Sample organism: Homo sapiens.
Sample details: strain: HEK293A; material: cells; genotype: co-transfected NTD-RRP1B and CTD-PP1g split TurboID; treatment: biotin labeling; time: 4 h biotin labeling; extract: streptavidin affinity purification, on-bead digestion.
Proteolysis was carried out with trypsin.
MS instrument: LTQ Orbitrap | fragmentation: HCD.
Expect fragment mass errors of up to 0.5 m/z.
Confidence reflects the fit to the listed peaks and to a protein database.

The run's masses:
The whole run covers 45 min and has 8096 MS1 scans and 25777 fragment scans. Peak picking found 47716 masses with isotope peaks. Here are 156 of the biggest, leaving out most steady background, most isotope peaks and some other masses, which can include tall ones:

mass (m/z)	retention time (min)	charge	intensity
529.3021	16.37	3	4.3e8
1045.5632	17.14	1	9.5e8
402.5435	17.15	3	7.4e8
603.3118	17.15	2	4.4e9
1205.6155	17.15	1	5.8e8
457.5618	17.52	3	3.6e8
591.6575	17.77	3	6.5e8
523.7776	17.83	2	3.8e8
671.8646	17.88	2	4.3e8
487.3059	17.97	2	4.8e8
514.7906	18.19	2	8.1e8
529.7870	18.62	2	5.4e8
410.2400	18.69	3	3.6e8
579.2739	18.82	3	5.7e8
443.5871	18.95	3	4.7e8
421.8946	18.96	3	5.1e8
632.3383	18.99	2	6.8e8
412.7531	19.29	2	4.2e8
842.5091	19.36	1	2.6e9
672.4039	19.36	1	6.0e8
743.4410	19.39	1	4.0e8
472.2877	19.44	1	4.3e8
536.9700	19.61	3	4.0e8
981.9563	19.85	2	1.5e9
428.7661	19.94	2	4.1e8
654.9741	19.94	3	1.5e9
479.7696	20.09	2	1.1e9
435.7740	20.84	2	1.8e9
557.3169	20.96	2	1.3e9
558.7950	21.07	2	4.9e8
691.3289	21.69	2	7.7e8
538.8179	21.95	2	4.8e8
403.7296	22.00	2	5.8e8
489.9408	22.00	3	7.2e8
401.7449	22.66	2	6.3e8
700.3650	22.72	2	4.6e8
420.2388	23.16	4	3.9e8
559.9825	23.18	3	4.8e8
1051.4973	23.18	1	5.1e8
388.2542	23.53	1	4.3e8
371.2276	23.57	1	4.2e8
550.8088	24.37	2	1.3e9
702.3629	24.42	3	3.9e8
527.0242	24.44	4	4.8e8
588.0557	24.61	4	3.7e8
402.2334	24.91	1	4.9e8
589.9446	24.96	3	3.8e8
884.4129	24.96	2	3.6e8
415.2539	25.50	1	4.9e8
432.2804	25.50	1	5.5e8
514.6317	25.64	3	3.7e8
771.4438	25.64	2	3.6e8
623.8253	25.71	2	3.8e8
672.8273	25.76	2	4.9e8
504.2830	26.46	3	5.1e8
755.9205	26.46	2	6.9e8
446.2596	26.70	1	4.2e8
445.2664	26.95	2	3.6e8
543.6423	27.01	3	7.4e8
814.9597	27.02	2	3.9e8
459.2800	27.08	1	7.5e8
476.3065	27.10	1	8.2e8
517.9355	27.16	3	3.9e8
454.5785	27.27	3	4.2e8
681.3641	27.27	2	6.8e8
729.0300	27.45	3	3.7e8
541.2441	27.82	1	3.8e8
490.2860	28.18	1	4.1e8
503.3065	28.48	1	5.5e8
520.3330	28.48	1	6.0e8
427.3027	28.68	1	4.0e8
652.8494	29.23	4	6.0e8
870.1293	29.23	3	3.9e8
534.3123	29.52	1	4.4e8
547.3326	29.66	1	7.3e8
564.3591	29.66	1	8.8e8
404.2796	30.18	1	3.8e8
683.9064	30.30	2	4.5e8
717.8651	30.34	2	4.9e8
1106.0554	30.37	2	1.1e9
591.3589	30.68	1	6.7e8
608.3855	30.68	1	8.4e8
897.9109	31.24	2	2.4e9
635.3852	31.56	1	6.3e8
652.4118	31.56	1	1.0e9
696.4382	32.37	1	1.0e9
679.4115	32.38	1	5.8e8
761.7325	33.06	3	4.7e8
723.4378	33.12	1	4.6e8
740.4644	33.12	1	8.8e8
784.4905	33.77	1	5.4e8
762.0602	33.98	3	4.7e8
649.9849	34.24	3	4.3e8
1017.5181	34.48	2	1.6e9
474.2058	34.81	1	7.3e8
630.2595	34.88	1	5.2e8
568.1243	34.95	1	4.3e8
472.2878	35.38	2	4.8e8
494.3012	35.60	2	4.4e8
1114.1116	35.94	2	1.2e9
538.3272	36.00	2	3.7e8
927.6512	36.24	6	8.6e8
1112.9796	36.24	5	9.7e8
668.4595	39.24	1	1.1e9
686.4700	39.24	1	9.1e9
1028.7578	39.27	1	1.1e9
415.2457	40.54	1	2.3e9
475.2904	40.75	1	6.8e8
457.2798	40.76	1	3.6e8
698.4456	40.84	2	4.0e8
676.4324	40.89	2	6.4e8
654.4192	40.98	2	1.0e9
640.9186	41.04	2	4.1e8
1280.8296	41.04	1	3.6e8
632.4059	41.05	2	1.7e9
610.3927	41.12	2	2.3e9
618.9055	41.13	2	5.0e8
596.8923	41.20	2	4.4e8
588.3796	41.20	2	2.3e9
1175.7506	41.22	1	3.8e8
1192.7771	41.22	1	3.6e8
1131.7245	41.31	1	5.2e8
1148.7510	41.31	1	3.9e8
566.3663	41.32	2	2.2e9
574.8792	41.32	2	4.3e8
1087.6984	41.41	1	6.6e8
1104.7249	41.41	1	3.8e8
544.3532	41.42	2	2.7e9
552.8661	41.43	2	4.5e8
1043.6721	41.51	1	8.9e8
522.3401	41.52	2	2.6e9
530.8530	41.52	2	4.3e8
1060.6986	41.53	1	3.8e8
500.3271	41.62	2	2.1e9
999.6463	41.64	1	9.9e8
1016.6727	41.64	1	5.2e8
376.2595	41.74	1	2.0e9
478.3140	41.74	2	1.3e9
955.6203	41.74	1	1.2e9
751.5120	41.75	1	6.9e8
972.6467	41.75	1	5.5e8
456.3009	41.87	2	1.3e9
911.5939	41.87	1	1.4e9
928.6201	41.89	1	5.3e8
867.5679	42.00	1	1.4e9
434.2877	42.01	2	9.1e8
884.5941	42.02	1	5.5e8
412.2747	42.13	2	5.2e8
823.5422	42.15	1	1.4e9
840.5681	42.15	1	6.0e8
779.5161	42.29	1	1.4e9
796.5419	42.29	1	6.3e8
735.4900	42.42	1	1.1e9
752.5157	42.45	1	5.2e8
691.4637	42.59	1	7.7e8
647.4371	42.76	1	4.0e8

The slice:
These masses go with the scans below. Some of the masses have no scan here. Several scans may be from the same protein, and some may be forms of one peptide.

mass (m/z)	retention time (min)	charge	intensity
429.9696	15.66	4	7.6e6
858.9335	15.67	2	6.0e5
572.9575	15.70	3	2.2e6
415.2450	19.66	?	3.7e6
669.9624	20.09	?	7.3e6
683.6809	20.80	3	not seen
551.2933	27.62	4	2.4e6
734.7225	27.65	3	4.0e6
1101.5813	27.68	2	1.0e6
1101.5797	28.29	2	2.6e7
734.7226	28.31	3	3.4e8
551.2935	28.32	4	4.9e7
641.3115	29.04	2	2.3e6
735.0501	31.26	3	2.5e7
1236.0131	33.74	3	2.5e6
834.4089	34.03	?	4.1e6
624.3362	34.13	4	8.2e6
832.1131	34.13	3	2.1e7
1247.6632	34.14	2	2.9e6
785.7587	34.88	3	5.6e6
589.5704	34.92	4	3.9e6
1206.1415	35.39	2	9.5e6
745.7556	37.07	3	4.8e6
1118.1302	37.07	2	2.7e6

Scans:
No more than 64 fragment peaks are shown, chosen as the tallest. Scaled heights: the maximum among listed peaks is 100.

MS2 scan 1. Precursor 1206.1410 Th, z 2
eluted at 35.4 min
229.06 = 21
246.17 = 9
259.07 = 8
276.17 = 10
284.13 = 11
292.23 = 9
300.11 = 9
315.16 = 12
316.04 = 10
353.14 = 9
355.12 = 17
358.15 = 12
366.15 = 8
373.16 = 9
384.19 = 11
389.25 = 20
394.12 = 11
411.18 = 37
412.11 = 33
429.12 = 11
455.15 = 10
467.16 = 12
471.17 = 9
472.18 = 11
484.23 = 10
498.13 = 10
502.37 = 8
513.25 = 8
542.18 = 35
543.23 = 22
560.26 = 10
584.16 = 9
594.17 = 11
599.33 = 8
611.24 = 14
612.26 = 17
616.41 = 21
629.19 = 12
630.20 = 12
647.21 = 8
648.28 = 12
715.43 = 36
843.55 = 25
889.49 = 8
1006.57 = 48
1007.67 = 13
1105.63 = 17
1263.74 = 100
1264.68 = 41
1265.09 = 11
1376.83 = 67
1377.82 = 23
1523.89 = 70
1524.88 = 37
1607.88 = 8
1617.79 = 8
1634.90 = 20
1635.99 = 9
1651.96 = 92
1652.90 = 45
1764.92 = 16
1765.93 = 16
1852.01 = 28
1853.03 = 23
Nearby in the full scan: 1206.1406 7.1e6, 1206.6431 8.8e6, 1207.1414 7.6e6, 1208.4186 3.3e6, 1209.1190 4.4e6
Assigned peaks: 276.17 = y2, 389.25 = y3, 502.37 = y4, 616.41 = y5, 715.43 = y6, 843.55 = y7, 1006.57 = y8, 1105.63 = y9, 1263.74 = y11, 1376.83 = y12, 1523.89 = y13, 1651.96 = y14, 1764.92 = y15, 1852.01 = y16, 315.16 = b4, 429.12 = b5, 560.26 = b6, 647.21 = b7, 259.07 = y2-NH3, 484.23 = y4-H2O, 599.33 = y5-NH3, 1634.90 = y14-NH3, 411.18 = b5-H2O, 542.18 = b6-H2O, 629.19 = b7-H2O, 889.49 = b17-H2O²⁺, 1007.67 = y8 M+1, 1264.68 = y11 M+1, 1377.82 = y12 M+1, 1524.88 = y13 M+1, 1635.99 = y14-NH3 M+1, 1652.90 = y14 M+1, 1765.93 = y15 M+1, 1853.03 = y16 M+1
Suggested sequence: EAGGNMSIQFLGTVYKVNILTR - 99%

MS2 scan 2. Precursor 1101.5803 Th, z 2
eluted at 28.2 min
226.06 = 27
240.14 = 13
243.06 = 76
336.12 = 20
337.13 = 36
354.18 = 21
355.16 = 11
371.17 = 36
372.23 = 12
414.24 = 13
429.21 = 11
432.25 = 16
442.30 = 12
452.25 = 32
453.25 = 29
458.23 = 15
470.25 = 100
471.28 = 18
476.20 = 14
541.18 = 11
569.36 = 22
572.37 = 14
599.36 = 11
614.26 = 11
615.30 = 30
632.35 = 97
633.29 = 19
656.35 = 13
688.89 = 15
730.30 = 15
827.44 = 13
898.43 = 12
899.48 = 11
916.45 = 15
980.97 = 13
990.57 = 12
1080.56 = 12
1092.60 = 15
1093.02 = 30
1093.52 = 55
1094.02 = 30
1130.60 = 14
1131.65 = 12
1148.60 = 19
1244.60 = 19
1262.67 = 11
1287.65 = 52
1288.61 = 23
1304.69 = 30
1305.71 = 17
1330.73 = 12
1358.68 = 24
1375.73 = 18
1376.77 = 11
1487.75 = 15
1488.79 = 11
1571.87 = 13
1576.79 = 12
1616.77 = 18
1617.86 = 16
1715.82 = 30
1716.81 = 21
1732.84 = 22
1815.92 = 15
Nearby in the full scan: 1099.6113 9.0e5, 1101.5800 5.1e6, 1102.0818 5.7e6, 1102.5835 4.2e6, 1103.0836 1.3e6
Assigned peaks: 432.25 = y3, 632.35 = y5, 1304.69 = y11, 1375.73 = y12, 1732.84 = y15, 916.45 = y16²⁺, 980.97 = y17²⁺, 243.06 = b2, 371.17 = b3, 470.25 = b4, 569.36 = b5, 827.44 = b7, 898.43 = b8, 414.24 = y3-H2O, 614.26 = y5-H2O, 615.30 = y5-NH3, 730.30 = y6-NH3, 990.57 = y8-NH3, 1287.65 = y11-NH3, 1358.68 = y12-NH3, 1487.75 = y13-NH3, 1616.77 = y14-NH3, 1715.82 = y15-NH3, 226.06 = b2-NH3, 354.18 = b3-NH3, 452.25 = b4-H2O, 442.30 = a4, 1092.60 = precursor-H2O²⁺, 1093.52 = precursor-NH3²⁺, 372.23 = b3 M+1, 471.28 = b4 M+1, 633.29 = y5 M+1, 1288.61 = y11-NH3 M+1, 1305.71 = y11 M+1, 1376.77 = y12 M+1, 1488.79 = y13-NH3 M+1, 1617.86 = y14-NH3 M+1, 1716.81 = y15-NH3 M+1
Suggested sequence: NQKVVEEAPSIFLDAETRR - 90%

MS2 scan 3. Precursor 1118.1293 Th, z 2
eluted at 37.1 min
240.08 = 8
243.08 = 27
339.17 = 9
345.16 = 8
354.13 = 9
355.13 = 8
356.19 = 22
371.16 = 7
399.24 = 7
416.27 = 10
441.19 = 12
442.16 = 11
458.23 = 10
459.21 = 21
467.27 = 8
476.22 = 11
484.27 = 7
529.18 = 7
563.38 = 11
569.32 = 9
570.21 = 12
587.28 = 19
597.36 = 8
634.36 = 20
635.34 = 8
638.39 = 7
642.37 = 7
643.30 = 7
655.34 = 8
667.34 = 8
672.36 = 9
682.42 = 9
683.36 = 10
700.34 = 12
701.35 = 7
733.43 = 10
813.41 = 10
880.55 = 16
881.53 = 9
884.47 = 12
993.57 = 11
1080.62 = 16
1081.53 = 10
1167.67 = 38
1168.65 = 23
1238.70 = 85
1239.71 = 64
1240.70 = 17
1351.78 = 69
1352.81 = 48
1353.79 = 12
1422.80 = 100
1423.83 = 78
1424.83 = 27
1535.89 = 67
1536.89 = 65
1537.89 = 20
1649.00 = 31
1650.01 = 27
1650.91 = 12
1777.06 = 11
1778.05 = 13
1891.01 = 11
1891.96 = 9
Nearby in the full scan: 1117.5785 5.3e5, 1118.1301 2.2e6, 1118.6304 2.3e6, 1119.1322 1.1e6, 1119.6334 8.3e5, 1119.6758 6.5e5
Assigned peaks: 416.27 = y3, 563.38 = y4, 634.36 = y5, 733.43 = y6, 880.55 = y7, 993.57 = y8, 1080.62 = y9, 1167.67 = y10, 1238.70 = y11, 1351.78 = y12, 1422.80 = y13, 1535.89 = y14, 1649.00 = y15, 1777.06 = y16, 1891.01 = y17, 345.16 = b3, 459.21 = b4, 587.28 = b5, 700.34 = b6, 813.41 = b7, 884.47 = b8, 399.24 = y3-NH3, 667.34 = y12-H2O²⁺, 441.19 = b4-H2O, 569.32 = b5-H2O, 570.21 = b5-NH3, 682.42 = b6-H2O, 683.36 = b6-NH3, 672.36 = a6, 635.34 = y5 M+1, 701.35 = b6 M+1, 881.53 = y7 M+1, 1081.53 = y9 M+1, 1168.65 = y10 M+1, 1239.71 = y11 M+1, 1352.81 = y12 M+1, 1423.83 = y13 M+1, 1536.89 = y14 M+1, 1650.01 = y15 M+1, 1778.05 = y16 M+1, 1891.96 = y17 M+1
Suggested sequence: SEKNQLLAIASSLFVAFQLR - 99%

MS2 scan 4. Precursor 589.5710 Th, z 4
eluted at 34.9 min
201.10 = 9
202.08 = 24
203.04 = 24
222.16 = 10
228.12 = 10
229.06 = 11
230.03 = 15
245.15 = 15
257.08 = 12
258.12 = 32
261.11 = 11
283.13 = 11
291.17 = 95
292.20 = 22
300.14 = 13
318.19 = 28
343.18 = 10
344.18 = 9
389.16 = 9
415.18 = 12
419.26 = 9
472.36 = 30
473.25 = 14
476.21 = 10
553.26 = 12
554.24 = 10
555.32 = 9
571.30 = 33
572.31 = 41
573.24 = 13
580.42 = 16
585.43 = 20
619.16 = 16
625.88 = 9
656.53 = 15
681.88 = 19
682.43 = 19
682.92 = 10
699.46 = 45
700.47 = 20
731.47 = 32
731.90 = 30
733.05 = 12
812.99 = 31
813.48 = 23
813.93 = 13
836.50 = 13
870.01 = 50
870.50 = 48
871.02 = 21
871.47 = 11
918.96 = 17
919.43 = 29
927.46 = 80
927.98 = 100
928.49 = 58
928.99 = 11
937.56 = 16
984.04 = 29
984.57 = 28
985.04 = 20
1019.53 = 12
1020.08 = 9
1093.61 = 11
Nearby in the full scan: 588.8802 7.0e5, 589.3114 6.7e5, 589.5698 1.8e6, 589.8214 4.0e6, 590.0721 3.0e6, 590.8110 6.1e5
Assigned peaks: 472.36 = y4, 585.43 = y5, 699.46 = y6, 836.50 = y7, 937.56 = y8, 1093.61 = y10, 681.88 = y12²⁺, 731.47 = y13²⁺, 812.99 = y14²⁺, 870.01 = y15²⁺, 927.98 = y16²⁺, 984.04 = y17²⁺, 1020.08 = y18²⁺, 203.04 = b2, 318.19 = b3, 389.16 = b4, 300.14 = b3-H2O, 700.47 = y6 M+1
Suggested sequence: MADALDNYVIRGVTHNIALLR - 99%

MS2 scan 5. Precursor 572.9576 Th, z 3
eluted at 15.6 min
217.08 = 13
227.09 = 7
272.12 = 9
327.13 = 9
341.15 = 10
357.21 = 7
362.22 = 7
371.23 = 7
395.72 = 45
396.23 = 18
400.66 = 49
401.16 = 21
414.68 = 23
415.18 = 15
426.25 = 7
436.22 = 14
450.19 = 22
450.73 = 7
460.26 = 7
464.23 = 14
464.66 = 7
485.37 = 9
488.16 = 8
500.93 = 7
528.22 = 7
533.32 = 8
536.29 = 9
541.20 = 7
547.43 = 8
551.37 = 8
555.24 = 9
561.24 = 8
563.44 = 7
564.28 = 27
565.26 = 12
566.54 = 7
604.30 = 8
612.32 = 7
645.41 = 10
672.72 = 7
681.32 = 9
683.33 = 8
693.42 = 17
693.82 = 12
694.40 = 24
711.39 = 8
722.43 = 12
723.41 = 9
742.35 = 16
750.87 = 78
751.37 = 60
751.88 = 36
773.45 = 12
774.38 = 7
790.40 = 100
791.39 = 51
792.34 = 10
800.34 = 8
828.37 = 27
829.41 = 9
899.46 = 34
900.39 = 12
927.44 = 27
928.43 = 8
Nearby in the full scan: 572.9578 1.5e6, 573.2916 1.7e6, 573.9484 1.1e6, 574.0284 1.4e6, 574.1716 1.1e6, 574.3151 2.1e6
Assigned peaks: 436.22 = y3, 564.28 = y4, 693.42 = y5, 790.40 = y6, 395.72 = y6²⁺, 693.82 = y11²⁺, 722.43 = y12²⁺, 750.87 = y13²⁺, 217.08 = b2, 681.32 = b7, 341.15 = b7²⁺, 828.37 = b8, 414.68 = b8²⁺, 927.44 = b9, 464.23 = b9²⁺, 450.19 = b5-H2O, 565.26 = y4 M+1, 791.39 = y6 M+1, 829.41 = b8 M+1, 928.43 = b9 M+1
Suggested sequence: SEGGHRGFVPEKNFR - 99%

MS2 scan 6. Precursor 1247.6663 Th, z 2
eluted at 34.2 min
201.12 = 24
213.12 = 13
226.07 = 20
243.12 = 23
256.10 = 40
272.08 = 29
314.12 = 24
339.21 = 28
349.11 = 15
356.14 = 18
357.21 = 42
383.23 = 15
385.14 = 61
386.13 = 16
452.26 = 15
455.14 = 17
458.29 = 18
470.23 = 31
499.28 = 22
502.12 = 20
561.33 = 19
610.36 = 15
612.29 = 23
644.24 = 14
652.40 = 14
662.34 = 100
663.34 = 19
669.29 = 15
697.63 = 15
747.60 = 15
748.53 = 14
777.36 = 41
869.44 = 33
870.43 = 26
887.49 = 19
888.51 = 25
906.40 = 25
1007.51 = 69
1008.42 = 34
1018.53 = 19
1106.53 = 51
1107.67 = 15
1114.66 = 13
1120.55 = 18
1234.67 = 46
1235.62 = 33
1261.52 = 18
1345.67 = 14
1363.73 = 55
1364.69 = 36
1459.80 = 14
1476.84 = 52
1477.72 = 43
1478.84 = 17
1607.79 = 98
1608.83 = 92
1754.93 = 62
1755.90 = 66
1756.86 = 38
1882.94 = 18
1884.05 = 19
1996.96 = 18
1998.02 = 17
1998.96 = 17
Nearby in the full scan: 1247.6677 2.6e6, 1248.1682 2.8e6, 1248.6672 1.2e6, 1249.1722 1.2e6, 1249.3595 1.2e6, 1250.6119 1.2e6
Assigned peaks: 561.33 = y5, 662.34 = y6, 777.36 = y7, 906.40 = y8, 1007.51 = y9, 1106.53 = y10, 1234.67 = y11, 1363.73 = y12, 1476.84 = y13, 1607.79 = y14, 1754.93 = y15, 1882.94 = y16, 1996.96 = y17, 1120.55 = y19²⁺, 256.10 = b3, 385.14 = b4, 612.29 = b6, 887.49 = b8, 1018.53 = b9, 644.24 = y6-H2O, 888.51 = y8-H2O, 1345.67 = y12-H2O, 869.44 = b8-H2O, 1114.66 = b10-NH3, 357.21 = a4, 470.23 = a5, 1459.80 = a13 or y13-NH3, 386.13 = b4 M+1, 663.34 = y6 M+1, 1008.42 = y9 M+1, 1107.67 = y10 M+1, 1235.62 = y11 M+1, 1364.69 = y12 M+1, 1477.72 = y13 M+1, 1608.83 = y14 M+1, 1755.90 = y15 M+1, 1884.05 = y16 M+1, 1998.02 = y17 M+1
Suggested sequence: LAAELNKFMLEKVTEDTSSVLR - 99%

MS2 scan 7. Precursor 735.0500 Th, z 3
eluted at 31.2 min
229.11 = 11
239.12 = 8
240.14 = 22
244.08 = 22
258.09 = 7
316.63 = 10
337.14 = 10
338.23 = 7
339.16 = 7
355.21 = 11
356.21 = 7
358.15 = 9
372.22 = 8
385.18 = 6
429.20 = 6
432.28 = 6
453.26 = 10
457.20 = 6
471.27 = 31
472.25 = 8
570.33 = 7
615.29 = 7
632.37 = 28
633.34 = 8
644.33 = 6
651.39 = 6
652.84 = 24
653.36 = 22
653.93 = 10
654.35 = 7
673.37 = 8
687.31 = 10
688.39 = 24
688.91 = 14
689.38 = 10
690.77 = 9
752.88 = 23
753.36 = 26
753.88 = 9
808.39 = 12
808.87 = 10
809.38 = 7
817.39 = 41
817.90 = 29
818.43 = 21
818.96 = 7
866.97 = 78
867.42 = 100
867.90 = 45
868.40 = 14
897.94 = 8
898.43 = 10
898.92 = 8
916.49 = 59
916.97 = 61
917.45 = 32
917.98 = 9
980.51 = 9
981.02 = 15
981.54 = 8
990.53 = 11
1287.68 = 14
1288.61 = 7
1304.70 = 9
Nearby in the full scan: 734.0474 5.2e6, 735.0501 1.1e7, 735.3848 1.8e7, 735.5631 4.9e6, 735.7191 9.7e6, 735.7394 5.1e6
Against scan 2, the neutral mass is about 0.98 Da heavier. Shared peaks include that scan's y3, y5, y11 and y17²⁺.
Assigned peaks: 432.28 = y3, 632.37 = y5, 316.63 = y5²⁺, 1304.70 = y11, 652.84 = y11²⁺, 688.39 = y12²⁺, 753.36 = y13²⁺, 817.39 = y14²⁺, 867.42 = y15²⁺, 916.97 = y16²⁺, 981.02 = y17²⁺, 244.08 = b2, 372.22 = b3, 471.27 = b4, 570.33 = b5, 615.29 = y5-NH3, 990.53 = y8-NH3, 1287.68 = y11-NH3, 355.21 = b3-NH3, 453.26 = b4-H2O, 472.25 = b4 M+1, 633.34 = y5 M+1, 1288.61 = y11-NH3 M+1
Suggested sequence: N(deam)QKVVEEAPSIFLDAETRR - 70% / NQ(deam)KVVEEAPSIFLDAETRR - 30%
The peaks do not settle the modification site.

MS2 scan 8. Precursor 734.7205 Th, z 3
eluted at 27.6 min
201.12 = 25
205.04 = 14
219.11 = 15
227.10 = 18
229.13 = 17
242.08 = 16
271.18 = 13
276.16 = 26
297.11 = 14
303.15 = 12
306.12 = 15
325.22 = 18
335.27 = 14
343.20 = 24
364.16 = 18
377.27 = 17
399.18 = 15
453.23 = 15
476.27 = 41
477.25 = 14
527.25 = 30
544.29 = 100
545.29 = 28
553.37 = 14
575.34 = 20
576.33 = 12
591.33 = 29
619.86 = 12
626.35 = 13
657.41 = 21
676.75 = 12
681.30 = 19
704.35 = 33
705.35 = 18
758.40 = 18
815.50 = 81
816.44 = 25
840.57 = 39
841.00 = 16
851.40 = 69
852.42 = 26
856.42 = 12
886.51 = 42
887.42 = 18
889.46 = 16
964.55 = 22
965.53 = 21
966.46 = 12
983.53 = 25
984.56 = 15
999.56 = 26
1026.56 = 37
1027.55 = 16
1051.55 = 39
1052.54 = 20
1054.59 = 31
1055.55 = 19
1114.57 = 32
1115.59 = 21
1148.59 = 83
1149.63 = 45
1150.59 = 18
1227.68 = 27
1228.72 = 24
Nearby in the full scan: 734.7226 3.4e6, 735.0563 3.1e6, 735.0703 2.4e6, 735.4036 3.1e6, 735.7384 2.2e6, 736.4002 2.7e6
Assigned peaks: 276.16 = y2, 476.27 = y4, 591.33 = y5, 704.35 = y6, 851.40 = y7, 964.55 = y8, 1051.55 = y9, 1148.59 = y10, 271.18 = b2, 399.18 = b3, 527.25 = b4, 626.35 = b5, 983.53 = b8, 1054.59 = b9, 619.86 = b11²⁺, 477.25 = y4 M+1, 705.35 = y6 M+1, 852.42 = y7 M+1, 984.56 = b8 M+1, 1052.54 = y9 M+1, 1055.55 = b9 M+1, 1149.63 = y10 M+1
Suggested sequence: RNQKVVEEAPSIFLDAETR - 99%

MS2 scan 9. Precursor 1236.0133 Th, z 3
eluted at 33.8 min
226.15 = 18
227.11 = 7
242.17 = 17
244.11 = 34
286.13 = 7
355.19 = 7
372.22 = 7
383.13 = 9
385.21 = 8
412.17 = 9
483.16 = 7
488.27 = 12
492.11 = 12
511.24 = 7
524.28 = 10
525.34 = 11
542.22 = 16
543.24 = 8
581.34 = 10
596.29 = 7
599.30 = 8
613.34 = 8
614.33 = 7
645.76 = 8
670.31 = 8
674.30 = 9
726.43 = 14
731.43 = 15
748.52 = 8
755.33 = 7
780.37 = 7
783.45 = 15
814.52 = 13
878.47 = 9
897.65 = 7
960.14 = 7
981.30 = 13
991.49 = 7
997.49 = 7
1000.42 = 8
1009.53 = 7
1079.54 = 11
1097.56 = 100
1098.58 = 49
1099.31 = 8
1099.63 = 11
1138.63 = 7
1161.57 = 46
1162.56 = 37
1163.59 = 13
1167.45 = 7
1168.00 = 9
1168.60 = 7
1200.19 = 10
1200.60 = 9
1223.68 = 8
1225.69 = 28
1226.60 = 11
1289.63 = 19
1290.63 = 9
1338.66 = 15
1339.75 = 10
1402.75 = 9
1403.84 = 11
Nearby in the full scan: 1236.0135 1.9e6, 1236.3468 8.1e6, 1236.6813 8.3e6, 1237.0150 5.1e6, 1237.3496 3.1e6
Assigned peaks: 755.33 = y6, 981.30 = y8, 1225.69 = y10, 613.34 = y10²⁺, 897.65 = y16²⁺, 412.17 = b4, 483.16 = b5, 1009.53 = b9-H2O, 1138.63 = b10-NH3
Suggested sequence: AENPAQLM(ox)RKANTVASVLLDVALGLMLLSWLHGR via the M+2 peak - 50% / none of these - 50%

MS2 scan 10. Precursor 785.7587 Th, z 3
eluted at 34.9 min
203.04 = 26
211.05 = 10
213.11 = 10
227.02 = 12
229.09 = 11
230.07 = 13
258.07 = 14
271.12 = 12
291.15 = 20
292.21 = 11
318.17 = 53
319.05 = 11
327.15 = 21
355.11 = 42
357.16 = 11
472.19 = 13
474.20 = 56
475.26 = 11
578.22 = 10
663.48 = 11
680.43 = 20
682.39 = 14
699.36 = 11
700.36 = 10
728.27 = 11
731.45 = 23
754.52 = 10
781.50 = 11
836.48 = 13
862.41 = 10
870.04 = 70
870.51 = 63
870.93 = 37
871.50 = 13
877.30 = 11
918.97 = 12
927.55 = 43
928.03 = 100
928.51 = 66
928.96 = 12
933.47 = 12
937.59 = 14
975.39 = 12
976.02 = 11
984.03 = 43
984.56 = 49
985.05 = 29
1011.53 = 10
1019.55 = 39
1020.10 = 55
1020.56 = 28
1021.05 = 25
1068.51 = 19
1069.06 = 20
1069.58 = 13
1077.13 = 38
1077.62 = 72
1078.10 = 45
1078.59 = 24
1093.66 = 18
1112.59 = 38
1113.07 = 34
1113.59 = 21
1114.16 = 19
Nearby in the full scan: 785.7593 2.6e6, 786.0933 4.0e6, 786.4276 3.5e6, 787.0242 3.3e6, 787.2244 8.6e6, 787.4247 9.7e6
Same neutral mass as scan 4, in a different charge state and at about the same time. Shared peaks include that scan's b3, y4, y6, y7, y8, y10, y15²⁺ and y16²⁺.
Assigned peaks: 472.19 = y4, 699.36 = y6, 836.48 = y7, 937.59 = y8, 1093.66 = y10, 870.04 = y15²⁺, 927.55 = y16²⁺, 984.56 = y17²⁺, 1019.55 = y18²⁺, 680.43 = y18³⁺, 1077.13 = y19²⁺, 1112.59 = y20²⁺, 203.04 = b2, 318.17 = b3, 682.39 = y12²⁺ or y6-NH3, 731.45 = b7 or y13²⁺, 975.39 = b9-H2O or y17-H2O²⁺
Suggested sequence: MADALDNYVIRGVTHNIALLR - 99%

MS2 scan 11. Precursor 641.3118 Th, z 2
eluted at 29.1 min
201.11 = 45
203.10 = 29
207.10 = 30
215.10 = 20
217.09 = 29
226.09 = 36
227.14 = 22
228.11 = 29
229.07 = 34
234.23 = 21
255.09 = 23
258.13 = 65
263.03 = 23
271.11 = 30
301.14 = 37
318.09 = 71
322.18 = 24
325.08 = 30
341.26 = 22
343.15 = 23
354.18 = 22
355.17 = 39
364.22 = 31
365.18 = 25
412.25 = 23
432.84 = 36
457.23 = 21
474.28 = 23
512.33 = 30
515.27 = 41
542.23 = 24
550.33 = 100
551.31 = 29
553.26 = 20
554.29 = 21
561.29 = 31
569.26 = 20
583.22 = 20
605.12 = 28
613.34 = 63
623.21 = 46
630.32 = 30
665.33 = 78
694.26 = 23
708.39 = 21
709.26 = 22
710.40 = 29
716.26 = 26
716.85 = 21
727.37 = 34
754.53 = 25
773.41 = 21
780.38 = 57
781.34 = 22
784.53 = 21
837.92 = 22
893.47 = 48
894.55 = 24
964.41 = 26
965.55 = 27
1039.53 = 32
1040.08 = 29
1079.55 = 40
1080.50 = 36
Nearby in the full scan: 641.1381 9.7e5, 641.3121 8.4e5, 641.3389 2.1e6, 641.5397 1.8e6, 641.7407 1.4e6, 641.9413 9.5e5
Assigned peaks: 550.33 = y4, 665.33 = y5, 780.38 = y6, 893.47 = y7, 964.41 = y8, 1079.55 = y9, 203.10 = b2, 318.09 = b3, 551.31 = y4 M+1, 781.34 = y6 M+1, 894.55 = y7 M+1
Suggested sequence: MADALDN(deam)YVIR - 90%

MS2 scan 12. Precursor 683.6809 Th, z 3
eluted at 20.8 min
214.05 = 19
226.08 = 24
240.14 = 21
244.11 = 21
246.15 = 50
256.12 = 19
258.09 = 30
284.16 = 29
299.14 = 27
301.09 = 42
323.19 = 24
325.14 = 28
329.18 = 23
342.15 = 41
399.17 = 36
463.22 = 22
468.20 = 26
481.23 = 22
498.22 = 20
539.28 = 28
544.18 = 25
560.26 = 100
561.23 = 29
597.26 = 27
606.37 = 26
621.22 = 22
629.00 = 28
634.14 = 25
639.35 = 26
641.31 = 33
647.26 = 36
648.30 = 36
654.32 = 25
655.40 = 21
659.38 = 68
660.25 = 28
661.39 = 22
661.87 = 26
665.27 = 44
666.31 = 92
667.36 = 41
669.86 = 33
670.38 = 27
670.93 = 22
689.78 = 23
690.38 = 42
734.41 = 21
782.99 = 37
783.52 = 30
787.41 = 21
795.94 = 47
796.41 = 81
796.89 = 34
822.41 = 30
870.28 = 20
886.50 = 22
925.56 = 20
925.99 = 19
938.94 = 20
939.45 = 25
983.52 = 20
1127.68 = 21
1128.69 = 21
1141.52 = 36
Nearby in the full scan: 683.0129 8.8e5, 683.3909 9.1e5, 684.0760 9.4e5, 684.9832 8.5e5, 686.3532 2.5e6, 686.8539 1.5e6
Assigned peaks: no assignments
Suggested sequence: no reliable match

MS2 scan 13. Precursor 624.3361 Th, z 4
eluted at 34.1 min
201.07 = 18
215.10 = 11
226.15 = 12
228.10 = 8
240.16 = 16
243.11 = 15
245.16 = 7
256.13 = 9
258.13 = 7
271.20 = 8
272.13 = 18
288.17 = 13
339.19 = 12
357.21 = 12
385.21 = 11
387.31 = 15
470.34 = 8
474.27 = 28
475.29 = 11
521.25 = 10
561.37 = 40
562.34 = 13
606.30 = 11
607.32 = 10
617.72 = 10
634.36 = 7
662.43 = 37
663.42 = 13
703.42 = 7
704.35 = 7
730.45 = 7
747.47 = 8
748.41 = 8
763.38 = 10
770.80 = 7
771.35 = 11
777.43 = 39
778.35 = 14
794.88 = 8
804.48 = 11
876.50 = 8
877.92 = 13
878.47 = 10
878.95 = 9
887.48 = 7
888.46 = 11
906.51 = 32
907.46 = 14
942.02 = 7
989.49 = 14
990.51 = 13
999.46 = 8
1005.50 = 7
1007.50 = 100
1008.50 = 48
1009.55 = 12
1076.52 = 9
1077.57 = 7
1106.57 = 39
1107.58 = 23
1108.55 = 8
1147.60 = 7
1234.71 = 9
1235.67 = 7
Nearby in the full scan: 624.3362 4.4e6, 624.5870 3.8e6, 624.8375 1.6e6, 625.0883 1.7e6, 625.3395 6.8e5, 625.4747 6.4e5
Same neutral mass as scan 6, in a different charge state and at about the same time. The peaks in common include scan 6's b8, y5, y6, y7, y8, y9, y10 and y11.
Assigned peaks: 288.17 = y2, 387.31 = y3, 474.27 = y4, 561.37 = y5, 662.43 = y6, 777.43 = y7, 906.51 = y8, 1007.50 = y9, 1106.57 = y10, 1234.71 = y11, 617.72 = y11²⁺, 804.48 = y14²⁺, 877.92 = y15²⁺, 942.02 = y16²⁺, 999.46 = y17²⁺, 770.80 = y20³⁺, 256.13 = b3, 385.21 = b4, 887.48 = b8, 271.20 = y2-NH3, 888.46 = y8-H2O, 989.49 = y9-H2O, 228.10 = a3, 357.21 = a4, 470.34 = a5, 475.29 = y4 M+1, 562.34 = y5 M+1, 663.42 = y6 M+1, 778.35 = y7 M+1, 907.46 = y8 M+1, 1008.50 = y9 M+1, 1107.58 = y10 M+1, 1235.67 = y11 M+1
Suggested sequence: LAAELNKFMLEKVTEDTSSVLR - 99%

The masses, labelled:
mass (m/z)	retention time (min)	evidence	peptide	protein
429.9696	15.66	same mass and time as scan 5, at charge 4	SEGGHRGFVPEKNFR	THRAP3
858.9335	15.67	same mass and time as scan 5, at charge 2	SEGGHRGFVPEKNFR	THRAP3
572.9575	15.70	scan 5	SEGGHRGFVPEKNFR	THRAP3
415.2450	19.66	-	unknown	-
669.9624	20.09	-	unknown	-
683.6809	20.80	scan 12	unknown	-
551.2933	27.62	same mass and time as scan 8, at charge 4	RNQKVVEEAPSIFLDAETR	PCCA
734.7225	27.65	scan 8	RNQKVVEEAPSIFLDAETR	PCCA
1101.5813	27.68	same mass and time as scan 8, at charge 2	RNQKVVEEAPSIFLDAETR	PCCA
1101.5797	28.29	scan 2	NQKVVEEAPSIFLDAETRR	PCCA
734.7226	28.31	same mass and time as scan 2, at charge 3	NQKVVEEAPSIFLDAETRR	PCCA
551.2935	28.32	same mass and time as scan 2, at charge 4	NQKVVEEAPSIFLDAETRR	PCCA
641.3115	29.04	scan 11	MADALDN(deam)YVIR	PCCA
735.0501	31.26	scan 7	N(deam)QKVVEEAPSIFLDAETRR (site uncertain)	PCCA
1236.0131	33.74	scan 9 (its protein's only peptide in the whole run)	AENPAQLM(ox)RKANTVASVLLDVALGLMLLSWLHGR via the M+2 peak (uncertain)	PIGQ, if the peptide is right (rests on one peptide)
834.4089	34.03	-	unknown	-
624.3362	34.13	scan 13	LAAELNKFMLEKVTEDTSSVLR	PCCA
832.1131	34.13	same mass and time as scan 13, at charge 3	LAAELNKFMLEKVTEDTSSVLR	PCCA
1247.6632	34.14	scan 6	LAAELNKFMLEKVTEDTSSVLR	PCCA
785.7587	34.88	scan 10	MADALDNYVIRGVTHNIALLR	PCCA
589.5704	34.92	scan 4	MADALDNYVIRGVTHNIALLR	PCCA
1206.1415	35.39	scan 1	EAGGNMSIQFLGTVYKVNILTR	PCCA
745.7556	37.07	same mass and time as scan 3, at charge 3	SEKNQLLAIASSLFVAFQLR	PCCA
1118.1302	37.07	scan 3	SEKNQLLAIASSLFVAFQLR	PCCA

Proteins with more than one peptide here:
- Scans 1, 2, 3, 4, 6, 7, 8, 10, 11 and 13: 7 peptides of Propionyl-CoA carboxylase alpha chain, mitochondrial (PCCA, P05165). These scans cover residues 295-314, 466-486, 520-539 and 620-663 of its 728 residues.